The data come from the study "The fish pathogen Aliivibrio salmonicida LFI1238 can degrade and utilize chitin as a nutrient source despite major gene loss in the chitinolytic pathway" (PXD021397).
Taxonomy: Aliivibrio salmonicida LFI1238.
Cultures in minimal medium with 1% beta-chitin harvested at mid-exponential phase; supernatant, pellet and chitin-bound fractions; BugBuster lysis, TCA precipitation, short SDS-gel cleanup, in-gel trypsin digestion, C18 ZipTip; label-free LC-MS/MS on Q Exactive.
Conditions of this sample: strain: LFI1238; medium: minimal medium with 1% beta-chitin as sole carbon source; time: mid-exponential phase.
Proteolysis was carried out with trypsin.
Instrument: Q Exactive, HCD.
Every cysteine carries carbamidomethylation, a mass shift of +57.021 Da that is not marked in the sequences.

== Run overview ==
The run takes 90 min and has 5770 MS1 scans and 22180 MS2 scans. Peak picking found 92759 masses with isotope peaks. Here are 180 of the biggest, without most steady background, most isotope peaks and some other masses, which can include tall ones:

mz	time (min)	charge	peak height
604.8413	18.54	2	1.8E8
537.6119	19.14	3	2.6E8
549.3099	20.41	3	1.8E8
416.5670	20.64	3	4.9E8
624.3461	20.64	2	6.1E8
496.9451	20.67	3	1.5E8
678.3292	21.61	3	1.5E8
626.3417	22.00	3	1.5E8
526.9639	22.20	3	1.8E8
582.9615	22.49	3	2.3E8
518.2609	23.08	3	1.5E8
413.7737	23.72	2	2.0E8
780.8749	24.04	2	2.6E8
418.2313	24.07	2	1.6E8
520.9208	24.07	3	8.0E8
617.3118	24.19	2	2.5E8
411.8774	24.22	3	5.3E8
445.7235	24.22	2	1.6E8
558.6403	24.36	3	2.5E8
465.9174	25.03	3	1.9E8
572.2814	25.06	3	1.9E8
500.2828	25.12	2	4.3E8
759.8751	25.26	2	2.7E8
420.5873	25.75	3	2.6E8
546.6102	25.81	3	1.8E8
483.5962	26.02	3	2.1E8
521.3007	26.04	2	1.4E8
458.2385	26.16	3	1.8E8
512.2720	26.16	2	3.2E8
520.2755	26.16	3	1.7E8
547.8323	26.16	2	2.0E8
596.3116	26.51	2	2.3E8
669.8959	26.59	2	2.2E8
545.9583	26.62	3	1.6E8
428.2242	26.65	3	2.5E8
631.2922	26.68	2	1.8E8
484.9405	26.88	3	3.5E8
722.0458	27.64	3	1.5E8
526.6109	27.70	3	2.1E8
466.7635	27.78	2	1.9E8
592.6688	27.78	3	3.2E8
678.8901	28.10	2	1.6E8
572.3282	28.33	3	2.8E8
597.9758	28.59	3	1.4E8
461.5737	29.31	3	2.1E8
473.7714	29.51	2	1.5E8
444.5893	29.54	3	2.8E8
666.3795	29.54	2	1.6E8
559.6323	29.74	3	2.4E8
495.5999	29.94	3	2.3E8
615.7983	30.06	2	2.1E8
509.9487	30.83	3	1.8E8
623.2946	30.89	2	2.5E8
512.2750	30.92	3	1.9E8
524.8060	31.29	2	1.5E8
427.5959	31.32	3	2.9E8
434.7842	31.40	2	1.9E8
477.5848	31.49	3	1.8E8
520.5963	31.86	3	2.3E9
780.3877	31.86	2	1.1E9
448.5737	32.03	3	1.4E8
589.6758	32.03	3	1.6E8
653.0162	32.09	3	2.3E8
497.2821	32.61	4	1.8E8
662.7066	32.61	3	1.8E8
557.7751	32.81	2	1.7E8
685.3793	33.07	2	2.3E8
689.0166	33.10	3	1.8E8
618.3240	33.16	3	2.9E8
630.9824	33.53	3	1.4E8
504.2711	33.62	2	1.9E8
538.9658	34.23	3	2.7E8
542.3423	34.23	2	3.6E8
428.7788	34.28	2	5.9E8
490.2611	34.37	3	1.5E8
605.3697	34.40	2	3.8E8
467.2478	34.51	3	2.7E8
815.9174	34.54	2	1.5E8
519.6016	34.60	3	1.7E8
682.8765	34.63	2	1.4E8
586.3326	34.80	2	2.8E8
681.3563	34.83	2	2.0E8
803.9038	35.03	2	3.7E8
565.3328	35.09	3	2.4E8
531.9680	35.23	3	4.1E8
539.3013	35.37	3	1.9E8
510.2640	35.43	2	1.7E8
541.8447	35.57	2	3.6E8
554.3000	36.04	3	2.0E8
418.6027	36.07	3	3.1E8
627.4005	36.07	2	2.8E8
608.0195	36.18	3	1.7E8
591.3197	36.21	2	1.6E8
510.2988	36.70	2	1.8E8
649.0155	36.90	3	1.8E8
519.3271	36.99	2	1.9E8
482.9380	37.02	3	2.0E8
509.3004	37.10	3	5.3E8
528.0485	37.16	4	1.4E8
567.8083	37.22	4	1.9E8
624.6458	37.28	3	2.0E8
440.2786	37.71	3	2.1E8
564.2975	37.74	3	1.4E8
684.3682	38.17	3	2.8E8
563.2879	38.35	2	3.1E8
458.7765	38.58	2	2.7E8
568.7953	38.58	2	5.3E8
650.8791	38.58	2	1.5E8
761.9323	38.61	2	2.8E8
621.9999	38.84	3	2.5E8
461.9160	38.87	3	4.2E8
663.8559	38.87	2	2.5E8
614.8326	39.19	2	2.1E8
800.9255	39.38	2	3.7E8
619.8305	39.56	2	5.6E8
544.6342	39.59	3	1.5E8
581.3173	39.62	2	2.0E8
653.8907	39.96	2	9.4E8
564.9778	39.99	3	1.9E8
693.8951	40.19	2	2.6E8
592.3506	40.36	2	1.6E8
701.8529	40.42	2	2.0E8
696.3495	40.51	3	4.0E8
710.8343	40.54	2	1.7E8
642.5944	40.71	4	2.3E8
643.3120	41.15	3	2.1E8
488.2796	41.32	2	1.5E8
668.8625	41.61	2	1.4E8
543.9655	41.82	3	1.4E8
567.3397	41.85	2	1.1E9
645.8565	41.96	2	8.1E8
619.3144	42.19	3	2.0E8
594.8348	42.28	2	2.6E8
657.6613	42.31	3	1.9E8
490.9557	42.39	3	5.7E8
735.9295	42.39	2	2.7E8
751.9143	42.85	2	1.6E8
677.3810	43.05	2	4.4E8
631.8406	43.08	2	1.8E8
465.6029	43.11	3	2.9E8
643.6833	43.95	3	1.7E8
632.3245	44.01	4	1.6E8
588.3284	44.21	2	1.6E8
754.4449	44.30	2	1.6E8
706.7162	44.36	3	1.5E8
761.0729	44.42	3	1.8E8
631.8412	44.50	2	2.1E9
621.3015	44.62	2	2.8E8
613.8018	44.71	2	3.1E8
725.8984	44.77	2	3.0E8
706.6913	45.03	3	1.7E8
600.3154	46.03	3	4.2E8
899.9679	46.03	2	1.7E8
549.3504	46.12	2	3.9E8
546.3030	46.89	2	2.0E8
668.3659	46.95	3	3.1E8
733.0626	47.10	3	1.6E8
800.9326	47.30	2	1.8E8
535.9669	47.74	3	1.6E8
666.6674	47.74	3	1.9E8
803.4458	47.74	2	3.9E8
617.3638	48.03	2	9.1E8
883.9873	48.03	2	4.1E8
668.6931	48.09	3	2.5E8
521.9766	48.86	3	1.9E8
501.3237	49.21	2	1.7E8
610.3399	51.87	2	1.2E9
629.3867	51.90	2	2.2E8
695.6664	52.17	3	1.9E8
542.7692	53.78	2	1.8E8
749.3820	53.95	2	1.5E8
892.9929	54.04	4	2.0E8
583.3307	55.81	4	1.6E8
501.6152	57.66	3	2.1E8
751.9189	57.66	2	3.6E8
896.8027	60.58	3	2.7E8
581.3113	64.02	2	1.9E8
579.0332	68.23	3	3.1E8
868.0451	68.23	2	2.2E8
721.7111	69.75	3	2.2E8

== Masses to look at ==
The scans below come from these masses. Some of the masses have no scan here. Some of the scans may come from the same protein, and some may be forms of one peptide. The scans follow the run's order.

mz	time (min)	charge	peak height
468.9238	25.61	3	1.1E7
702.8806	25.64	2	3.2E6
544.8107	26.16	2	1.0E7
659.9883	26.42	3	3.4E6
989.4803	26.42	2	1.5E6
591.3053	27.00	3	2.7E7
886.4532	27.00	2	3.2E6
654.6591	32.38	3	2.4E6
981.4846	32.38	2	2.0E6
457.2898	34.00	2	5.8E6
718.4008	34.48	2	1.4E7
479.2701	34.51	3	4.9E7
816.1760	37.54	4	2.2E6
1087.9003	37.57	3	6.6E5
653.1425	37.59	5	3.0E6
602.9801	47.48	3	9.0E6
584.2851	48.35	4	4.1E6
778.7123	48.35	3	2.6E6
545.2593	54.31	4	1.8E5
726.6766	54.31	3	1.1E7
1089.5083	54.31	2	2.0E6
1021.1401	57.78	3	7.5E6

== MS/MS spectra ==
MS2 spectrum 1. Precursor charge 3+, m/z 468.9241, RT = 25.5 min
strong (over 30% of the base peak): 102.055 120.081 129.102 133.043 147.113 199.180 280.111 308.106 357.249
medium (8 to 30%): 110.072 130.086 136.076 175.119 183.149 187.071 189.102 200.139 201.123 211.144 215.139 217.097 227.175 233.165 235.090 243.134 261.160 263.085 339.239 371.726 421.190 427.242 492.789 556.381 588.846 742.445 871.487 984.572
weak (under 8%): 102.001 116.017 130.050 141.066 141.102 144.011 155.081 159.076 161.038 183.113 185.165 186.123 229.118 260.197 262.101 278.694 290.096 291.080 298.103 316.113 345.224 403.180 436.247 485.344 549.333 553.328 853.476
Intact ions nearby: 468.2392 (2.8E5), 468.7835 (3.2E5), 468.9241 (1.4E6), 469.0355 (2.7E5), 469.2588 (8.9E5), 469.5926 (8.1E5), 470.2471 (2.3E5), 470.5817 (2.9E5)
Possible identities:
1) CFILEGEAKPLK (near certain, 99%)
Assigned peaks: {"147.113": "y1", "260.197": "y2", "357.249": "y3", "485.344": "y4", "556.381": "y5", "278.694": "y5²⁺", "742.445": "y7", "371.726": "y7²⁺", "871.487": "y8", "436.247": "y8²⁺", "984.572": "y9", "492.789": "y9²⁺", "549.333": "y10²⁺", "308.106": "b2", "421.190": "b3", "129.102": "y1-H2O", "130.086": "y1-NH3", "339.239": "y3-H2O", "853.476": "y8-H2O", "427.242": "y8-H2O²⁺", "290.096": "b2-H2O", "403.180": "b3-H2O", "133.043": "a1", "280.111": "a2", "159.076": "EG-CO internal", "183.149": "PL-CO internal", "187.071": "EG internal", "199.180": "IL-CO internal", "200.139": "AK internal", "211.144": "PL internal", "215.139": "LE-CO internal", "227.175": "IL internal", "233.165": "FI-CO internal", "243.134": "LE internal", "261.160": "FI internal", "298.103": "EGE-H2O internal", "316.113": "EGE internal", "102.055": "imm. E", "120.081": "imm. F"}

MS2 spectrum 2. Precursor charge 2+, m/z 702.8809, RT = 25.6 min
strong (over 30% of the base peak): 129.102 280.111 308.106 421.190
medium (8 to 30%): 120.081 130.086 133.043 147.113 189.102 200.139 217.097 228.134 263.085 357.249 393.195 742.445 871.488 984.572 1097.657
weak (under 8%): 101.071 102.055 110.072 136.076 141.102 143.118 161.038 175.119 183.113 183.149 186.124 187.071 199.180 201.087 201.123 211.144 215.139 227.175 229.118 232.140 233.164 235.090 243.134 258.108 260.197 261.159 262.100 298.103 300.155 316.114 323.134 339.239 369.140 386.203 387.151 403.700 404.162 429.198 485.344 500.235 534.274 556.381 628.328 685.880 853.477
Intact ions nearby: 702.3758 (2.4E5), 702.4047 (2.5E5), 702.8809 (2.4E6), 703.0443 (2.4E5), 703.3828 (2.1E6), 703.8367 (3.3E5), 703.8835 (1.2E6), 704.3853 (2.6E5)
The same neutral mass as scan 1, in a different charge state and at about the same time. The peaks in common include scan 1's y1, y2, y3, y4, y5, y7, y8 and y9.
Possible identities:
1) CFILEGEAKPLK (near certain, 99%)
Assigned peaks: {"147.113": "y1", "260.197": "y2", "357.249": "y3", "485.344": "y4", "556.381": "y5", "742.445": "y7", "871.488": "y8", "984.572": "y9", "1097.657": "y10", "308.106": "b2", "421.190": "b3", "534.274": "b4", "129.102": "y1-H2O", "130.086": "y1-NH3", "339.239": "y3-H2O", "853.477": "y8-H2O", "133.043": "a1", "280.111": "a2", "393.195": "a3", "183.149": "PL-CO internal", "187.071": "EG internal", "199.180": "IL-CO internal", "200.139": "AK internal", "201.087": "EA internal", "211.144": "PL internal", "215.139": "LE-CO internal", "227.175": "IL internal", "233.164": "FI-CO internal", "243.134": "LE internal", "258.108": "GEA internal", "261.159": "FI internal", "298.103": "EGE-H2O internal", "300.155": "LEG internal", "316.114": "EGE internal", "386.203": "GEAK internal", "387.151": "EGEA internal", "429.198": "LEGE internal", "102.055": "imm. E", "120.081": "imm. F"}

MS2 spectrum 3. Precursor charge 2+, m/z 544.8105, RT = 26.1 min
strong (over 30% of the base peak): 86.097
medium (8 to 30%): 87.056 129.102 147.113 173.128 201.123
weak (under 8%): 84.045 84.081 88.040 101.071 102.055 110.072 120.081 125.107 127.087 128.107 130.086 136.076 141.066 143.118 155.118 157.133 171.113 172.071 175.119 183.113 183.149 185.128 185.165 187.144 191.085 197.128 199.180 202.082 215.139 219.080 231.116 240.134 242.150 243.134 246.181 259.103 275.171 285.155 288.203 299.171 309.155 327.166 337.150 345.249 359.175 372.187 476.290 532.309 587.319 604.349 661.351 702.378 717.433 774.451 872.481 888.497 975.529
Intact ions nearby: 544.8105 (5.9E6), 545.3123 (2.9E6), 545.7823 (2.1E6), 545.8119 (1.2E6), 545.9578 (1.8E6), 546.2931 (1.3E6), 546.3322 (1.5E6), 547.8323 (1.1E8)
Possible identities:
1) LSNGLQMVVK (near certain, 99%)
Assigned peaks: {"147.113": "y1", "246.181": "y2", "345.249": "y3", "476.290": "y4", "604.349": "y5", "717.433": "y6", "774.451": "y7", "888.497": "y8", "975.529": "y9", "201.123": "b2", "372.187": "b4", "129.102": "y1-H2O", "130.086": "y1-NH3", "587.319": "y5-NH3", "183.113": "b2-H2O", "173.128": "a2", "143.118": "GL-CO internal", "171.113": "GL internal", "172.071": "NG internal", "202.082": "SN internal", "231.116": "MV internal", "242.150": "LQ internal", "259.103": "SNG internal", "285.155": "NGL internal", "299.171": "GLQ internal", "359.175": "QMV internal", "84.045": "imm. Q-NH3", "84.081": "imm. K-NH3", "86.097": "imm. L/I", "87.056": "imm. N", "101.071": "imm. Q"}

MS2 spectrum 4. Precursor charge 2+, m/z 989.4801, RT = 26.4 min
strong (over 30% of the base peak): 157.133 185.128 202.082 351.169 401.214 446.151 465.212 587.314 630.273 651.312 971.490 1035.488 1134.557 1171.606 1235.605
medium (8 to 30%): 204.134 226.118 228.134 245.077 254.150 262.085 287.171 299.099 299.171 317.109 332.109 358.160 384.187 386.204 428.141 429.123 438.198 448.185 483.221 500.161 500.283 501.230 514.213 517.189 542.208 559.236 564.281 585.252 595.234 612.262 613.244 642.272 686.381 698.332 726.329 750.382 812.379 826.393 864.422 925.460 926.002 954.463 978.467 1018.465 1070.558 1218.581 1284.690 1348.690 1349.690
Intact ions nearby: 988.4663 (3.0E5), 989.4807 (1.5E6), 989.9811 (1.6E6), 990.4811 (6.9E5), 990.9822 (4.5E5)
Possible identities:
1) ALNSDEITVGNNVSVNM[Oxidation]GK (near certain, 99%)
Assigned peaks: {"204.134": "y2", "351.169": "y3", "465.212": "y4", "564.281": "y5", "651.312": "y6", "750.382": "y7", "864.422": "y8", "978.467": "y9", "1035.488": "y10", "1134.557": "y11", "1235.605": "y12", "1348.690": "y13", "185.128": "b2", "299.171": "b3", "386.204": "b4", "501.230": "b5", "630.273": "b6", "287.171": "y3-CH4SO", "401.214": "y4-CH4SO", "448.185": "y4-NH3", "500.283": "y5-CH4SO", "587.314": "y6-CH4SO", "686.381": "y7-CH4SO", "971.490": "y10-CH4SO", "1018.465": "y10-NH3", "1070.558": "y11-CH4SO", "1171.606": "y12-CH4SO", "1218.581": "y12-NH3", "1284.690": "y13-CH4SO", "483.221": "b5-H2O", "612.262": "b6-H2O", "613.244": "b6-NH3", "726.329": "b7-NH3", "826.393": "b8-H2O", "925.460": "b9-H2O", "157.133": "a2", "202.082": "NS internal", "228.134": "LN internal", "245.077": "DE internal", "262.085": "NM[Oxidation] internal", "299.099": "NSD-H2O internal", "317.109": "NSD internal", "332.109": "SDE internal", "358.160": "DEI internal", "446.151": "NSDE internal", "1349.690": "y13 isotope"}

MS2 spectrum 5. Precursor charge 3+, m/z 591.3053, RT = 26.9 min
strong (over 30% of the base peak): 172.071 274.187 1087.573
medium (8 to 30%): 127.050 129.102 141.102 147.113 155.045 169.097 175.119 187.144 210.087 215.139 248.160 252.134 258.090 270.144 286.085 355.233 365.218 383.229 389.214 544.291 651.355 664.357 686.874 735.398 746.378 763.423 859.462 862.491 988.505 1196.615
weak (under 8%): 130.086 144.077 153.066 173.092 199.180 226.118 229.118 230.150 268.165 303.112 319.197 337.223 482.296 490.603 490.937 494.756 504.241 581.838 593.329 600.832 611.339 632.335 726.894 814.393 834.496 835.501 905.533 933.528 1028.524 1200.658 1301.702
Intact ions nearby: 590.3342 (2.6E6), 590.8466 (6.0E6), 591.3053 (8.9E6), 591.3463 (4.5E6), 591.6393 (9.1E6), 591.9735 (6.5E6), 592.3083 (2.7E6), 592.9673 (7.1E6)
Possible identities:
1) GNMPATIVEINKDDVR (near certain, 99%)
Assigned peaks: {"175.119": "y1", "274.187": "y2", "389.214": "y3", "504.241": "y4", "632.335": "y5", "746.378": "y6", "859.462": "y7", "988.505": "y8", "494.756": "y8²⁺", "1087.573": "y9", "544.291": "y9²⁺", "1200.658": "y10", "600.832": "y10²⁺", "1301.702": "y11", "651.355": "y11²⁺", "686.874": "y12²⁺", "735.398": "y13²⁺", "490.603": "y13³⁺", "172.071": "b2", "303.112": "b3", "155.045": "b2-NH3", "286.085": "b3-NH3", "144.077": "a2", "141.102": "PA-CO internal", "169.097": "PA internal", "173.092": "AT internal", "187.144": "TI-CO internal", "215.139": "TI internal", "229.118": "VE internal", "252.134": "PAT-H2O internal", "270.144": "PAT internal", "383.229": "PATI internal", "482.296": "PATIV internal", "611.339": "PATIVE internal", "490.937": "y13³⁺ isotope"}
Likely co-fragmented peptide: RGFGFVVVATK (2+), giving y1 147.113, y2 248.160, y3 319.197, b6 664.357, b7 763.423, b8 862.491, b9 933.528

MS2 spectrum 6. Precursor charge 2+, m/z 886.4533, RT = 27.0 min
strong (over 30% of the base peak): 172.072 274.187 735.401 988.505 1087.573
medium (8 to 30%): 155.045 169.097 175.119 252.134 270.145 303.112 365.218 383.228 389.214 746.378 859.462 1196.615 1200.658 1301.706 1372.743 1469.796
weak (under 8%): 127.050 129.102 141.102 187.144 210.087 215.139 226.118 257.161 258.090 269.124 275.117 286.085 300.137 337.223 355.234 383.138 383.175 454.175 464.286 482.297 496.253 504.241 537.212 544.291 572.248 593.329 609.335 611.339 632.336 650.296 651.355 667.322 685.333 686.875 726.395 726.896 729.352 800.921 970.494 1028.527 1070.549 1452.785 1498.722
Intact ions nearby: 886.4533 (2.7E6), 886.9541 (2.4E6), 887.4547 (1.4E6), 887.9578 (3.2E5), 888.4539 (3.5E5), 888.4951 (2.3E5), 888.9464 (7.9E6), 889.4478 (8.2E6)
Same neutral mass as scan 5, in a different charge state and at about the same time. The peaks in common include that scan's y8, y9, y9²⁺, y10, y11, y11²⁺, y12²⁺ and y13²⁺.
Possible identities:
1) GNMPATIVEINKDDVR (near certain, 99%)
Assigned peaks: {"175.119": "y1", "274.187": "y2", "389.214": "y3", "504.241": "y4", "632.336": "y5", "746.378": "y6", "859.462": "y7", "988.505": "y8", "1087.573": "y9", "544.291": "y9²⁺", "1200.658": "y10", "1301.706": "y11", "651.355": "y11²⁺", "1372.743": "y12", "686.875": "y12²⁺", "1469.796": "y13", "735.401": "y13²⁺", "800.921": "y14²⁺", "172.072": "b2", "303.112": "b3", "572.248": "b6", "685.333": "b7", "1498.722": "b14", "257.161": "y2-NH3", "729.352": "y6-NH3", "970.494": "y8-H2O", "1070.549": "y9-NH3", "726.395": "y13-H2O²⁺", "155.045": "b2-NH3", "286.085": "b3-NH3", "383.138": "b4-NH3", "454.175": "b5-NH3", "667.322": "b7-H2O", "275.117": "a3", "141.102": "PA-CO internal", "169.097": "PA internal", "187.144": "TI-CO internal", "215.139": "TI internal", "252.134": "PAT-H2O internal", "270.145": "PAT internal", "300.137": "MPA internal", "383.228": "PATI internal", "482.297": "PATIV internal", "611.339": "PATIVE internal", "726.896": "y13-H2O²⁺ isotope"}

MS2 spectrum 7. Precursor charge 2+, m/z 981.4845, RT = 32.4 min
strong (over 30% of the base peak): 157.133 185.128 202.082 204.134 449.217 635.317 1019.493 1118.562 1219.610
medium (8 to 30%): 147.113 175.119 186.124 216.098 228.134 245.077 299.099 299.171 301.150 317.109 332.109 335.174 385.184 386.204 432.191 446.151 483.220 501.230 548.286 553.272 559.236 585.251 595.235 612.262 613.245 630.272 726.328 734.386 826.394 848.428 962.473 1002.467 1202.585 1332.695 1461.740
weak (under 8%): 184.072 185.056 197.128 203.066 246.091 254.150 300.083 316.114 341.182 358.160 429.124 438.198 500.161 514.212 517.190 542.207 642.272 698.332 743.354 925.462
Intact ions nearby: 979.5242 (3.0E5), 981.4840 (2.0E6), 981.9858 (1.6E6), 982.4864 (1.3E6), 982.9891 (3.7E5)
Against scan 4, this peptide measures about 15.99 Da lighter. Recurring here: that scan's b2, b3, b4, b5, b6 and y2. Moved by the same mass: scan 4's y3 to 335.174, y4 to 449.217, y5 to 548.286, y6 to 635.317, y7 to 734.386.
Possible identities:
1) ALNSDEITVGNNVSVNMGK (near certain, 99%)
Assigned peaks: {"147.113": "y1", "204.134": "y2", "335.174": "y3", "449.217": "y4", "548.286": "y5", "635.317": "y6", "734.386": "y7", "848.428": "y8", "962.473": "y9", "1019.493": "y10", "1118.562": "y11", "1219.610": "y12", "1332.695": "y13", "1461.740": "y14", "185.128": "b2", "299.171": "b3", "386.204": "b4", "501.230": "b5", "630.272": "b6", "743.354": "b7", "186.124": "y2-H2O", "432.191": "y4-NH3", "1002.467": "y10-NH3", "1202.585": "y12-NH3", "483.220": "b5-H2O", "612.262": "b6-H2O", "613.245": "b6-NH3", "726.328": "b7-NH3", "826.394": "b8-H2O", "925.462": "b9-H2O", "157.133": "a2", "184.072": "NS-H2O internal", "185.056": "SD-H2O internal", "202.082": "NS internal", "203.066": "SD internal", "228.134": "LN internal", "245.077": "DE internal", "246.091": "NM internal", "299.099": "NSD-H2O internal", "301.150": "NVS internal", "317.109": "NSD internal", "332.109": "SDE internal", "358.160": "DEI internal", "385.184": "VGNN internal", "446.151": "NSDE internal"}

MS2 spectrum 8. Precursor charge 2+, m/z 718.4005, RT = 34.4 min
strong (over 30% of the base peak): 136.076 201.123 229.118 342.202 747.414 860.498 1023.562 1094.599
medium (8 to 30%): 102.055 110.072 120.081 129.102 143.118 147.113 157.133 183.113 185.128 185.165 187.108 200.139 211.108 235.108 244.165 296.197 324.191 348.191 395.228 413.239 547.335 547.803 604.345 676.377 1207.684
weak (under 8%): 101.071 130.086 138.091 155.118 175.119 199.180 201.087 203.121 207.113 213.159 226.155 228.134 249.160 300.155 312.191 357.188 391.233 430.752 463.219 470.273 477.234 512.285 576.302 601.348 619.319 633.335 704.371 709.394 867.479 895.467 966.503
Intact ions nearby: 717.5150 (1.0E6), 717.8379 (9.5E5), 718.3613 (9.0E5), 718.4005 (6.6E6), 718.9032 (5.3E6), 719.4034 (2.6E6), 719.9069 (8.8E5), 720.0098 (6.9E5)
Possible identities:
1) EVIAYIAERFPK (near certain, 99%)
Assigned peaks: {"147.113": "y1", "244.165": "y2", "391.233": "y3", "547.335": "y4", "676.377": "y5", "747.414": "y6", "860.498": "y7", "430.752": "y7²⁺", "1023.562": "y8", "512.285": "y8²⁺", "1094.599": "y9", "547.803": "y9²⁺", "1207.684": "y10", "604.345": "y10²⁺", "229.118": "b2", "342.202": "b3", "413.239": "b4", "576.302": "b5", "129.102": "y1-H2O", "130.086": "y1-NH3", "226.155": "y2-H2O", "211.108": "b2-H2O", "324.191": "b3-H2O", "395.228": "b4-H2O", "102.055": "a1", "201.123": "a2", "709.394": "parent-H2O²⁺", "157.133": "IA-CO internal", "185.128": "IA internal", "185.165": "VI-CO internal", "201.087": "AE internal", "207.113": "AY-CO internal", "213.159": "VI internal", "235.108": "AY internal", "348.191": "IAY internal", "357.188": "AER internal", "470.273": "IAER internal", "477.234": "YIAE internal", "120.081": "imm. F", "136.076": "imm. Y"}

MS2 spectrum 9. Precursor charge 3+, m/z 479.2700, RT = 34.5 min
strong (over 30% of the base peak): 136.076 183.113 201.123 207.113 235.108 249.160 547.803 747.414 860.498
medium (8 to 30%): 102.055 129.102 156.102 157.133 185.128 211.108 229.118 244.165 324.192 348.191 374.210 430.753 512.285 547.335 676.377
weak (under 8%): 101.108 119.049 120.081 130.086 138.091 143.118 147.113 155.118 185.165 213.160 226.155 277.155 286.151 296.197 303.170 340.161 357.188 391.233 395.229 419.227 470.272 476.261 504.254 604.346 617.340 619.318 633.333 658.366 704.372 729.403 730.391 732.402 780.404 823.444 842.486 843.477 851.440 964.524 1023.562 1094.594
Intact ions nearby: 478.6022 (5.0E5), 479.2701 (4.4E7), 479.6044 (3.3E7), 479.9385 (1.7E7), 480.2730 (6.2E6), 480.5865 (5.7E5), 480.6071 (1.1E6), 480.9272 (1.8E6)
Same neutral mass as scan 8, at another charge and at about the same time. Recurring here: scan 8's y6, y7, y7²⁺, y8, y8²⁺, y9, y9²⁺ and y10²⁺.
Possible identities:
1) EVIAYIAERFPK (near certain, 99%)
Assigned peaks: {"147.113": "y1", "244.165": "y2", "391.233": "y3", "547.335": "y4", "676.377": "y5", "747.414": "y6", "374.210": "y6²⁺", "860.498": "y7", "430.753": "y7²⁺", "1023.562": "y8", "512.285": "y8²⁺", "1094.594": "y9", "547.803": "y9²⁺", "604.346": "y10²⁺", "229.118": "b2", "129.102": "y1-H2O", "130.086": "y1-NH3", "226.155": "y2-H2O", "658.366": "y5-H2O", "729.403": "y6-H2O", "730.391": "y6-NH3", "842.486": "y7-H2O", "843.477": "y7-NH3", "211.108": "b2-H2O", "324.192": "b3-H2O", "395.229": "b4-H2O", "102.055": "a1", "201.123": "a2", "157.133": "IA-CO internal", "185.128": "IA internal", "185.165": "VI-CO internal", "207.113": "AY-CO internal", "213.160": "VI internal", "235.108": "AY internal", "249.160": "YI-CO internal", "277.155": "YI internal", "286.151": "ER internal", "348.191": "IAY internal", "357.188": "AER internal", "419.227": "AYIA internal", "470.272": "IAER internal", "504.254": "AERF internal", "101.108": "imm. K", "120.081": "imm. F", "136.076": "imm. Y"}

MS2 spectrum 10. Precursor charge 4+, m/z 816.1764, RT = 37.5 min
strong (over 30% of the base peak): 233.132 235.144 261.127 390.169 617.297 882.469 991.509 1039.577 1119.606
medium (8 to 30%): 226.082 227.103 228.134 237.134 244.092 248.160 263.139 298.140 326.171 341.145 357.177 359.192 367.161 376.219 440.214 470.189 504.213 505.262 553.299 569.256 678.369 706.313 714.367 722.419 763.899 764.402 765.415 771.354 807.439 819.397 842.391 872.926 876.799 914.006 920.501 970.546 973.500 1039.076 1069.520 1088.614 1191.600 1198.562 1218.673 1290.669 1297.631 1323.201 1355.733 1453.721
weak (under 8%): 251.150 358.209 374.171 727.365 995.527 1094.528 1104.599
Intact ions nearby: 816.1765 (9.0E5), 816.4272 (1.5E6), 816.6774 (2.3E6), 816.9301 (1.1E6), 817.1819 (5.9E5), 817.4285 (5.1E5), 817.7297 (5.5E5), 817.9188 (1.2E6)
Possible identities:
1) M[Oxidation]LENLPENEVHISSVVVHVKPEFLEQTK (near certain, 99%)
Assigned peaks: {"248.160": "y2", "376.219": "y3", "505.262": "y4", "765.415": "y6", "991.509": "y8", "1119.606": "y9", "1218.673": "y10", "1355.733": "y11", "678.369": "y11²⁺", "914.006": "y16²⁺", "970.546": "y17²⁺", "1039.076": "y18²⁺", "1088.614": "y19²⁺", "1323.201": "y23²⁺", "882.469": "y23³⁺", "261.127": "b2", "390.169": "b3", "504.213": "b4", "617.297": "b5", "358.209": "y3-H2O", "359.192": "y3-NH3", "973.500": "y8-H2O", "326.171": "b3-CH4SO", "440.214": "b4-CH4SO", "553.299": "b5-CH4SO", "233.132": "a2", "226.082": "EN-H2O internal", "227.103": "PE internal", "228.134": "NL internal", "237.134": "VH internal", "244.092": "EN internal", "251.150": "HI internal", "341.145": "PEN internal", "357.177": "LEN internal", "374.171": "PEF internal", "470.189": "PENE internal", "569.256": "PENEV internal", "706.313": "PENEVH internal", "1039.577": "y18²⁺ isotope"}

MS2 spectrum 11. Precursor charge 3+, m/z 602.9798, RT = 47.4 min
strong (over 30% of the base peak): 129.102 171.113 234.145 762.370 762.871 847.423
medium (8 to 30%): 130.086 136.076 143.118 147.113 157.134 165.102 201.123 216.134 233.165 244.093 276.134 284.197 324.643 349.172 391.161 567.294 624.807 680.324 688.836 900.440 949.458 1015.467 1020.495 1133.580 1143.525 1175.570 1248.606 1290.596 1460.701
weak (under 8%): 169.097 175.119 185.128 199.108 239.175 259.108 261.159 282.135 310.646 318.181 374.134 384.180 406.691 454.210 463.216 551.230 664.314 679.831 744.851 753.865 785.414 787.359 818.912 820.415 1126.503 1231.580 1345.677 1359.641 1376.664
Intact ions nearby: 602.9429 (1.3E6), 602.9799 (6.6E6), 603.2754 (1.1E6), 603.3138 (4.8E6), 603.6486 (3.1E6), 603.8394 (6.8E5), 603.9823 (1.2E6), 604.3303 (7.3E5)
Possible identities:
1) IGIFQDLAERLSDDSK (near certain, 99%)
Assigned peaks: {"147.113": "y1", "234.145": "y2", "349.172": "y3", "551.230": "y5", "664.314": "y6", "820.415": "y7", "949.458": "y8", "1020.495": "y9", "1133.580": "y10", "567.294": "y10²⁺", "1248.606": "y11", "624.807": "y11²⁺", "1376.664": "y12", "688.836": "y12²⁺", "762.370": "y13²⁺", "818.912": "y14²⁺", "847.423": "y15²⁺", "171.113": "b2", "284.197": "b3", "129.102": "y1-H2O", "130.086": "y1-NH3", "216.134": "y2-H2O", "1231.580": "y11-NH3", "1359.641": "y12-NH3", "679.831": "y12-H2O²⁺", "680.324": "y12-NH3²⁺", "143.118": "a2", "157.134": "LA-CO internal", "185.128": "LA internal", "201.123": "LS internal", "233.165": "IF-CO internal", "244.093": "QD internal", "261.159": "IF internal", "276.134": "FQ internal", "318.181": "GIF internal", "391.161": "FQD internal", "762.871": "y13²⁺ isotope"}

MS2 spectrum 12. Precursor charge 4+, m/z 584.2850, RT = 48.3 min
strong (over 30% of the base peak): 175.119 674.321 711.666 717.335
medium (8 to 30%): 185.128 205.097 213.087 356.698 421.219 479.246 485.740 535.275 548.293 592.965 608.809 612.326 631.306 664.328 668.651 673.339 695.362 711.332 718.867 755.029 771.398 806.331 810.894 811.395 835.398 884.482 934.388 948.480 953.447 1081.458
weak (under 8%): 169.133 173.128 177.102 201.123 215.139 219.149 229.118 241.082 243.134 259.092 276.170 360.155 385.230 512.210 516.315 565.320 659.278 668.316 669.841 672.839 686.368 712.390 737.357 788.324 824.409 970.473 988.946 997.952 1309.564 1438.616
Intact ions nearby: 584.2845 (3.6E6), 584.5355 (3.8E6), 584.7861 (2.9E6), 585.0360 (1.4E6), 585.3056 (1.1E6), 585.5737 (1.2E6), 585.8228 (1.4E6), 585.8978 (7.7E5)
Possible identities:
1) ALEEDRFEQFVEEFYARR (near certain, 99%)
Assigned peaks: {"175.119": "y1", "565.320": "y4", "712.390": "y5", "356.698": "y5²⁺", "421.219": "y6²⁺", "970.473": "y7", "485.740": "y7²⁺", "535.275": "y8²⁺", "608.809": "y9²⁺", "672.839": "y10²⁺", "737.357": "y11²⁺", "810.894": "y12²⁺", "592.965": "y13³⁺", "631.306": "y14³⁺", "674.321": "y15³⁺", "717.335": "y16³⁺", "755.029": "y17³⁺", "185.128": "b2", "385.230": "y3-NH3", "548.293": "y4-NH3", "695.362": "y5-NH3", "824.409": "y6-NH3", "953.447": "y7-NH3", "664.328": "y10-NH3²⁺", "201.123": "VE-CO internal", "215.139": "LE-CO internal", "229.118": "VE internal", "241.082": "EE-H2O internal", "243.134": "LE internal", "259.092": "EE internal", "673.339": "y10²⁺ isotope", "811.395": "y12²⁺ isotope"}

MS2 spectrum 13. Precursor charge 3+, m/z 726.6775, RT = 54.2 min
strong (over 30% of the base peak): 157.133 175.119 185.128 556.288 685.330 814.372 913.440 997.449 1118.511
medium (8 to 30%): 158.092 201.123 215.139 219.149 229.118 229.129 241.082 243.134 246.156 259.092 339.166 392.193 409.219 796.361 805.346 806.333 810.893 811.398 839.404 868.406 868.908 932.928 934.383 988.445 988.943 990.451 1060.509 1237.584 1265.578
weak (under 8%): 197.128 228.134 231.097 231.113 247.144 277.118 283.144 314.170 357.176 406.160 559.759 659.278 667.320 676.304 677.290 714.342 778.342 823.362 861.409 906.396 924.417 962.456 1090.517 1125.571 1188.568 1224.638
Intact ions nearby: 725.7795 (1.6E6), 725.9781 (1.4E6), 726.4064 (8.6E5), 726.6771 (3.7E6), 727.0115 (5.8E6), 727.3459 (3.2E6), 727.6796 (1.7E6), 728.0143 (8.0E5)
Against scan 12, the neutral mass is about 156.10 Da lighter. The peaks in common include scan 12's b2 and y1. Shifted by that mass: that scan's y4 to 409.219 (y3 here), y5 to 556.288 (y4 here), y7 to 814.372 (y6 here).
Possible identities:
1) ALEEDRFEQFVEEFYAR (near certain, 99%)
Assigned peaks: {"175.119": "y1", "246.156": "y2", "409.219": "y3", "556.288": "y4", "685.330": "y5", "814.372": "y6", "913.440": "y7", "1060.509": "y8", "1188.568": "y9", "810.893": "y12²⁺", "868.406": "y13²⁺", "932.928": "y14²⁺", "997.449": "y15²⁺", "185.128": "b2", "314.170": "b3", "714.342": "b6", "861.409": "b7", "990.451": "b8", "1118.511": "b9", "559.759": "b9²⁺", "1265.578": "b10", "158.092": "y1-NH3", "229.129": "y2-NH3", "392.193": "y3-NH3", "667.320": "y5-H2O", "796.361": "y6-H2O", "924.417": "y14-NH3²⁺", "988.445": "y15-H2O²⁺", "988.943": "y15-NH3²⁺", "157.133": "a2", "962.456": "a8", "1090.517": "a9", "1237.584": "a10", "201.123": "VE-CO internal", "215.139": "LE-CO internal", "219.149": "FV-CO internal", "229.118": "VE internal", "231.097": "EE-CO internal", "241.082": "EE-H2O internal", "243.134": "LE internal", "247.144": "FV internal", "259.092": "EE internal", "277.118": "FE internal", "406.160": "EEF internal", "868.908": "y13²⁺ isotope"}

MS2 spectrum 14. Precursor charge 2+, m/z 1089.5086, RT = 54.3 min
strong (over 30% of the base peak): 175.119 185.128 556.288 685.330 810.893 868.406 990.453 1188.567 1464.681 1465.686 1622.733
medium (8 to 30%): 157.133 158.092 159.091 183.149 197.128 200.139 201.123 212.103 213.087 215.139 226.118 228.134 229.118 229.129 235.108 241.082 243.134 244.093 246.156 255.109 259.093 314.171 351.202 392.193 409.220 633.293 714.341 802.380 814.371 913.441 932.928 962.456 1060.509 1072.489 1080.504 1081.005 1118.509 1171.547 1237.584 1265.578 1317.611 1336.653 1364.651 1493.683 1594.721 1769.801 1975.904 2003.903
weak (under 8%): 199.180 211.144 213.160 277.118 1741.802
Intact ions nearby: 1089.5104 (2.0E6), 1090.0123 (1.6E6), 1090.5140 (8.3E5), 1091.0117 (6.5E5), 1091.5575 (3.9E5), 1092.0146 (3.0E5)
The same neutral mass as scan 13, at another charge and at about the same time. Recurring here: that scan's y5, y6, y7, y8, y9, y12²⁺, y13²⁺ and y14²⁺.
Possible identities:
1) ALEEDRFEQFVEEFYAR (near certain, 99%)
Assigned peaks: {"175.119": "y1", "246.156": "y2", "409.220": "y3", "556.288": "y4", "685.330": "y5", "814.371": "y6", "913.441": "y7", "1060.509": "y8", "1188.567": "y9", "1317.611": "y10", "1464.681": "y11", "810.893": "y12²⁺", "868.406": "y13²⁺", "932.928": "y14²⁺", "185.128": "b2", "314.171": "b3", "714.341": "b6", "990.453": "b8", "1118.509": "b9", "1265.578": "b10", "633.293": "b10²⁺", "1364.651": "b11", "1493.683": "b12", "1622.733": "b13", "1769.801": "b14", "2003.903": "b16", "158.092": "y1-NH3", "229.129": "y2-NH3", "392.193": "y3-NH3", "1171.547": "y9-NH3", "802.380": "y12-NH3²⁺", "157.133": "a2", "962.456": "a8", "1237.584": "a10", "1336.653": "a11", "1465.686": "a12", "1741.802": "a14", "1975.904": "a16", "1080.504": "parent-H2O²⁺", "1081.005": "parent-NH3²⁺", "201.123": "VE-CO internal", "215.139": "LE-CO internal", "229.118": "VE internal", "235.108": "YA internal", "241.082": "EE-H2O internal", "243.134": "LE internal", "259.093": "EE internal", "277.118": "FE internal"}

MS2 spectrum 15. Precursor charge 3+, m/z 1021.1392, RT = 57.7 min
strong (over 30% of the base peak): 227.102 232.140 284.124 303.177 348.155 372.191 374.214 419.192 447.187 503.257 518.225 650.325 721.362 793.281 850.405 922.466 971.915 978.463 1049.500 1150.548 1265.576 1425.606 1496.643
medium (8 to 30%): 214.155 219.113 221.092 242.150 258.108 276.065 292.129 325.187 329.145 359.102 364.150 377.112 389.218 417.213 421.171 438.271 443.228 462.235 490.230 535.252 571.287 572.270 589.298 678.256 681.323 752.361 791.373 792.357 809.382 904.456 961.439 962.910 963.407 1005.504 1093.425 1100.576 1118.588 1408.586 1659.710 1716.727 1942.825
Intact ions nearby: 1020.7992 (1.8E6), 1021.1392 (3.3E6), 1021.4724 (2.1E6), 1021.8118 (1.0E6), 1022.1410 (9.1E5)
Possible identities: none found

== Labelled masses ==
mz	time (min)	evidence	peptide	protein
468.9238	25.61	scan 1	CFILEGEAKPLK	proQ
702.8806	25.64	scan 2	CFILEGEAKPLK	proQ
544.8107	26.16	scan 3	LSNGLQMVVK	proQ
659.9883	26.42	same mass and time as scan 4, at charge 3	ALNSDEITVGNNVSVNM[Oxidation]GK	proQ
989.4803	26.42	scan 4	ALNSDEITVGNNVSVNM[Oxidation]GK	proQ
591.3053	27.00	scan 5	GNMPATIVEINKDDVR	proQ
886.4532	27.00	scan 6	GNMPATIVEINKDDVR	proQ
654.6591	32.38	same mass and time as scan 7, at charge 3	ALNSDEITVGNNVSVNMGK	proQ
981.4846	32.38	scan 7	ALNSDEITVGNNVSVNMGK	proQ
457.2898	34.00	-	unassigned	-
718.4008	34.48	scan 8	EVIAYIAERFPK	proQ
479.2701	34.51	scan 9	EVIAYIAERFPK	proQ
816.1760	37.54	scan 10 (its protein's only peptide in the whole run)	M[Oxidation]LENLPENEVHISSVVVHVKPEFLEQTK	napD (rests on one peptide)
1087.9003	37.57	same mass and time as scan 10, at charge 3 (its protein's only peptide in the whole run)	M[Oxidation]LENLPENEVHISSVVVHVKPEFLEQTK	napD (rests on one peptide)
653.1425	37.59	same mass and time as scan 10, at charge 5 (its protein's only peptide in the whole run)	M[Oxidation]LENLPENEVHISSVVVHVKPEFLEQTK	napD (rests on one peptide)
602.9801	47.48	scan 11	IGIFQDLAERLSDDSK	proQ
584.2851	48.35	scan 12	ALEEDRFEQFVEEFYARR	tgt
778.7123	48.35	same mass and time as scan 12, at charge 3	ALEEDRFEQFVEEFYARR	tgt
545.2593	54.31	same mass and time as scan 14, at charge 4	ALEEDRFEQFVEEFYAR	tgt
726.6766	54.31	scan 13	ALEEDRFEQFVEEFYAR	tgt
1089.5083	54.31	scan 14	ALEEDRFEQFVEEFYAR	tgt
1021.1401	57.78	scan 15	unassigned	-

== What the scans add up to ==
- Scans 1, 2, 3, 4, 5, 6, 7, 8, 9 and 11: 6 peptides of RNA chaperone ProQ (proQ, B6ELC5). These scans cover residues 12-51, 158-192 and 195-204 of its 210 residues.
- Scans 12, 13 and 14: 2 peptides of Queuine tRNA-ribosyltransferase (tgt, B6EK65). These scans cover residues 348-365 of its 375 residues.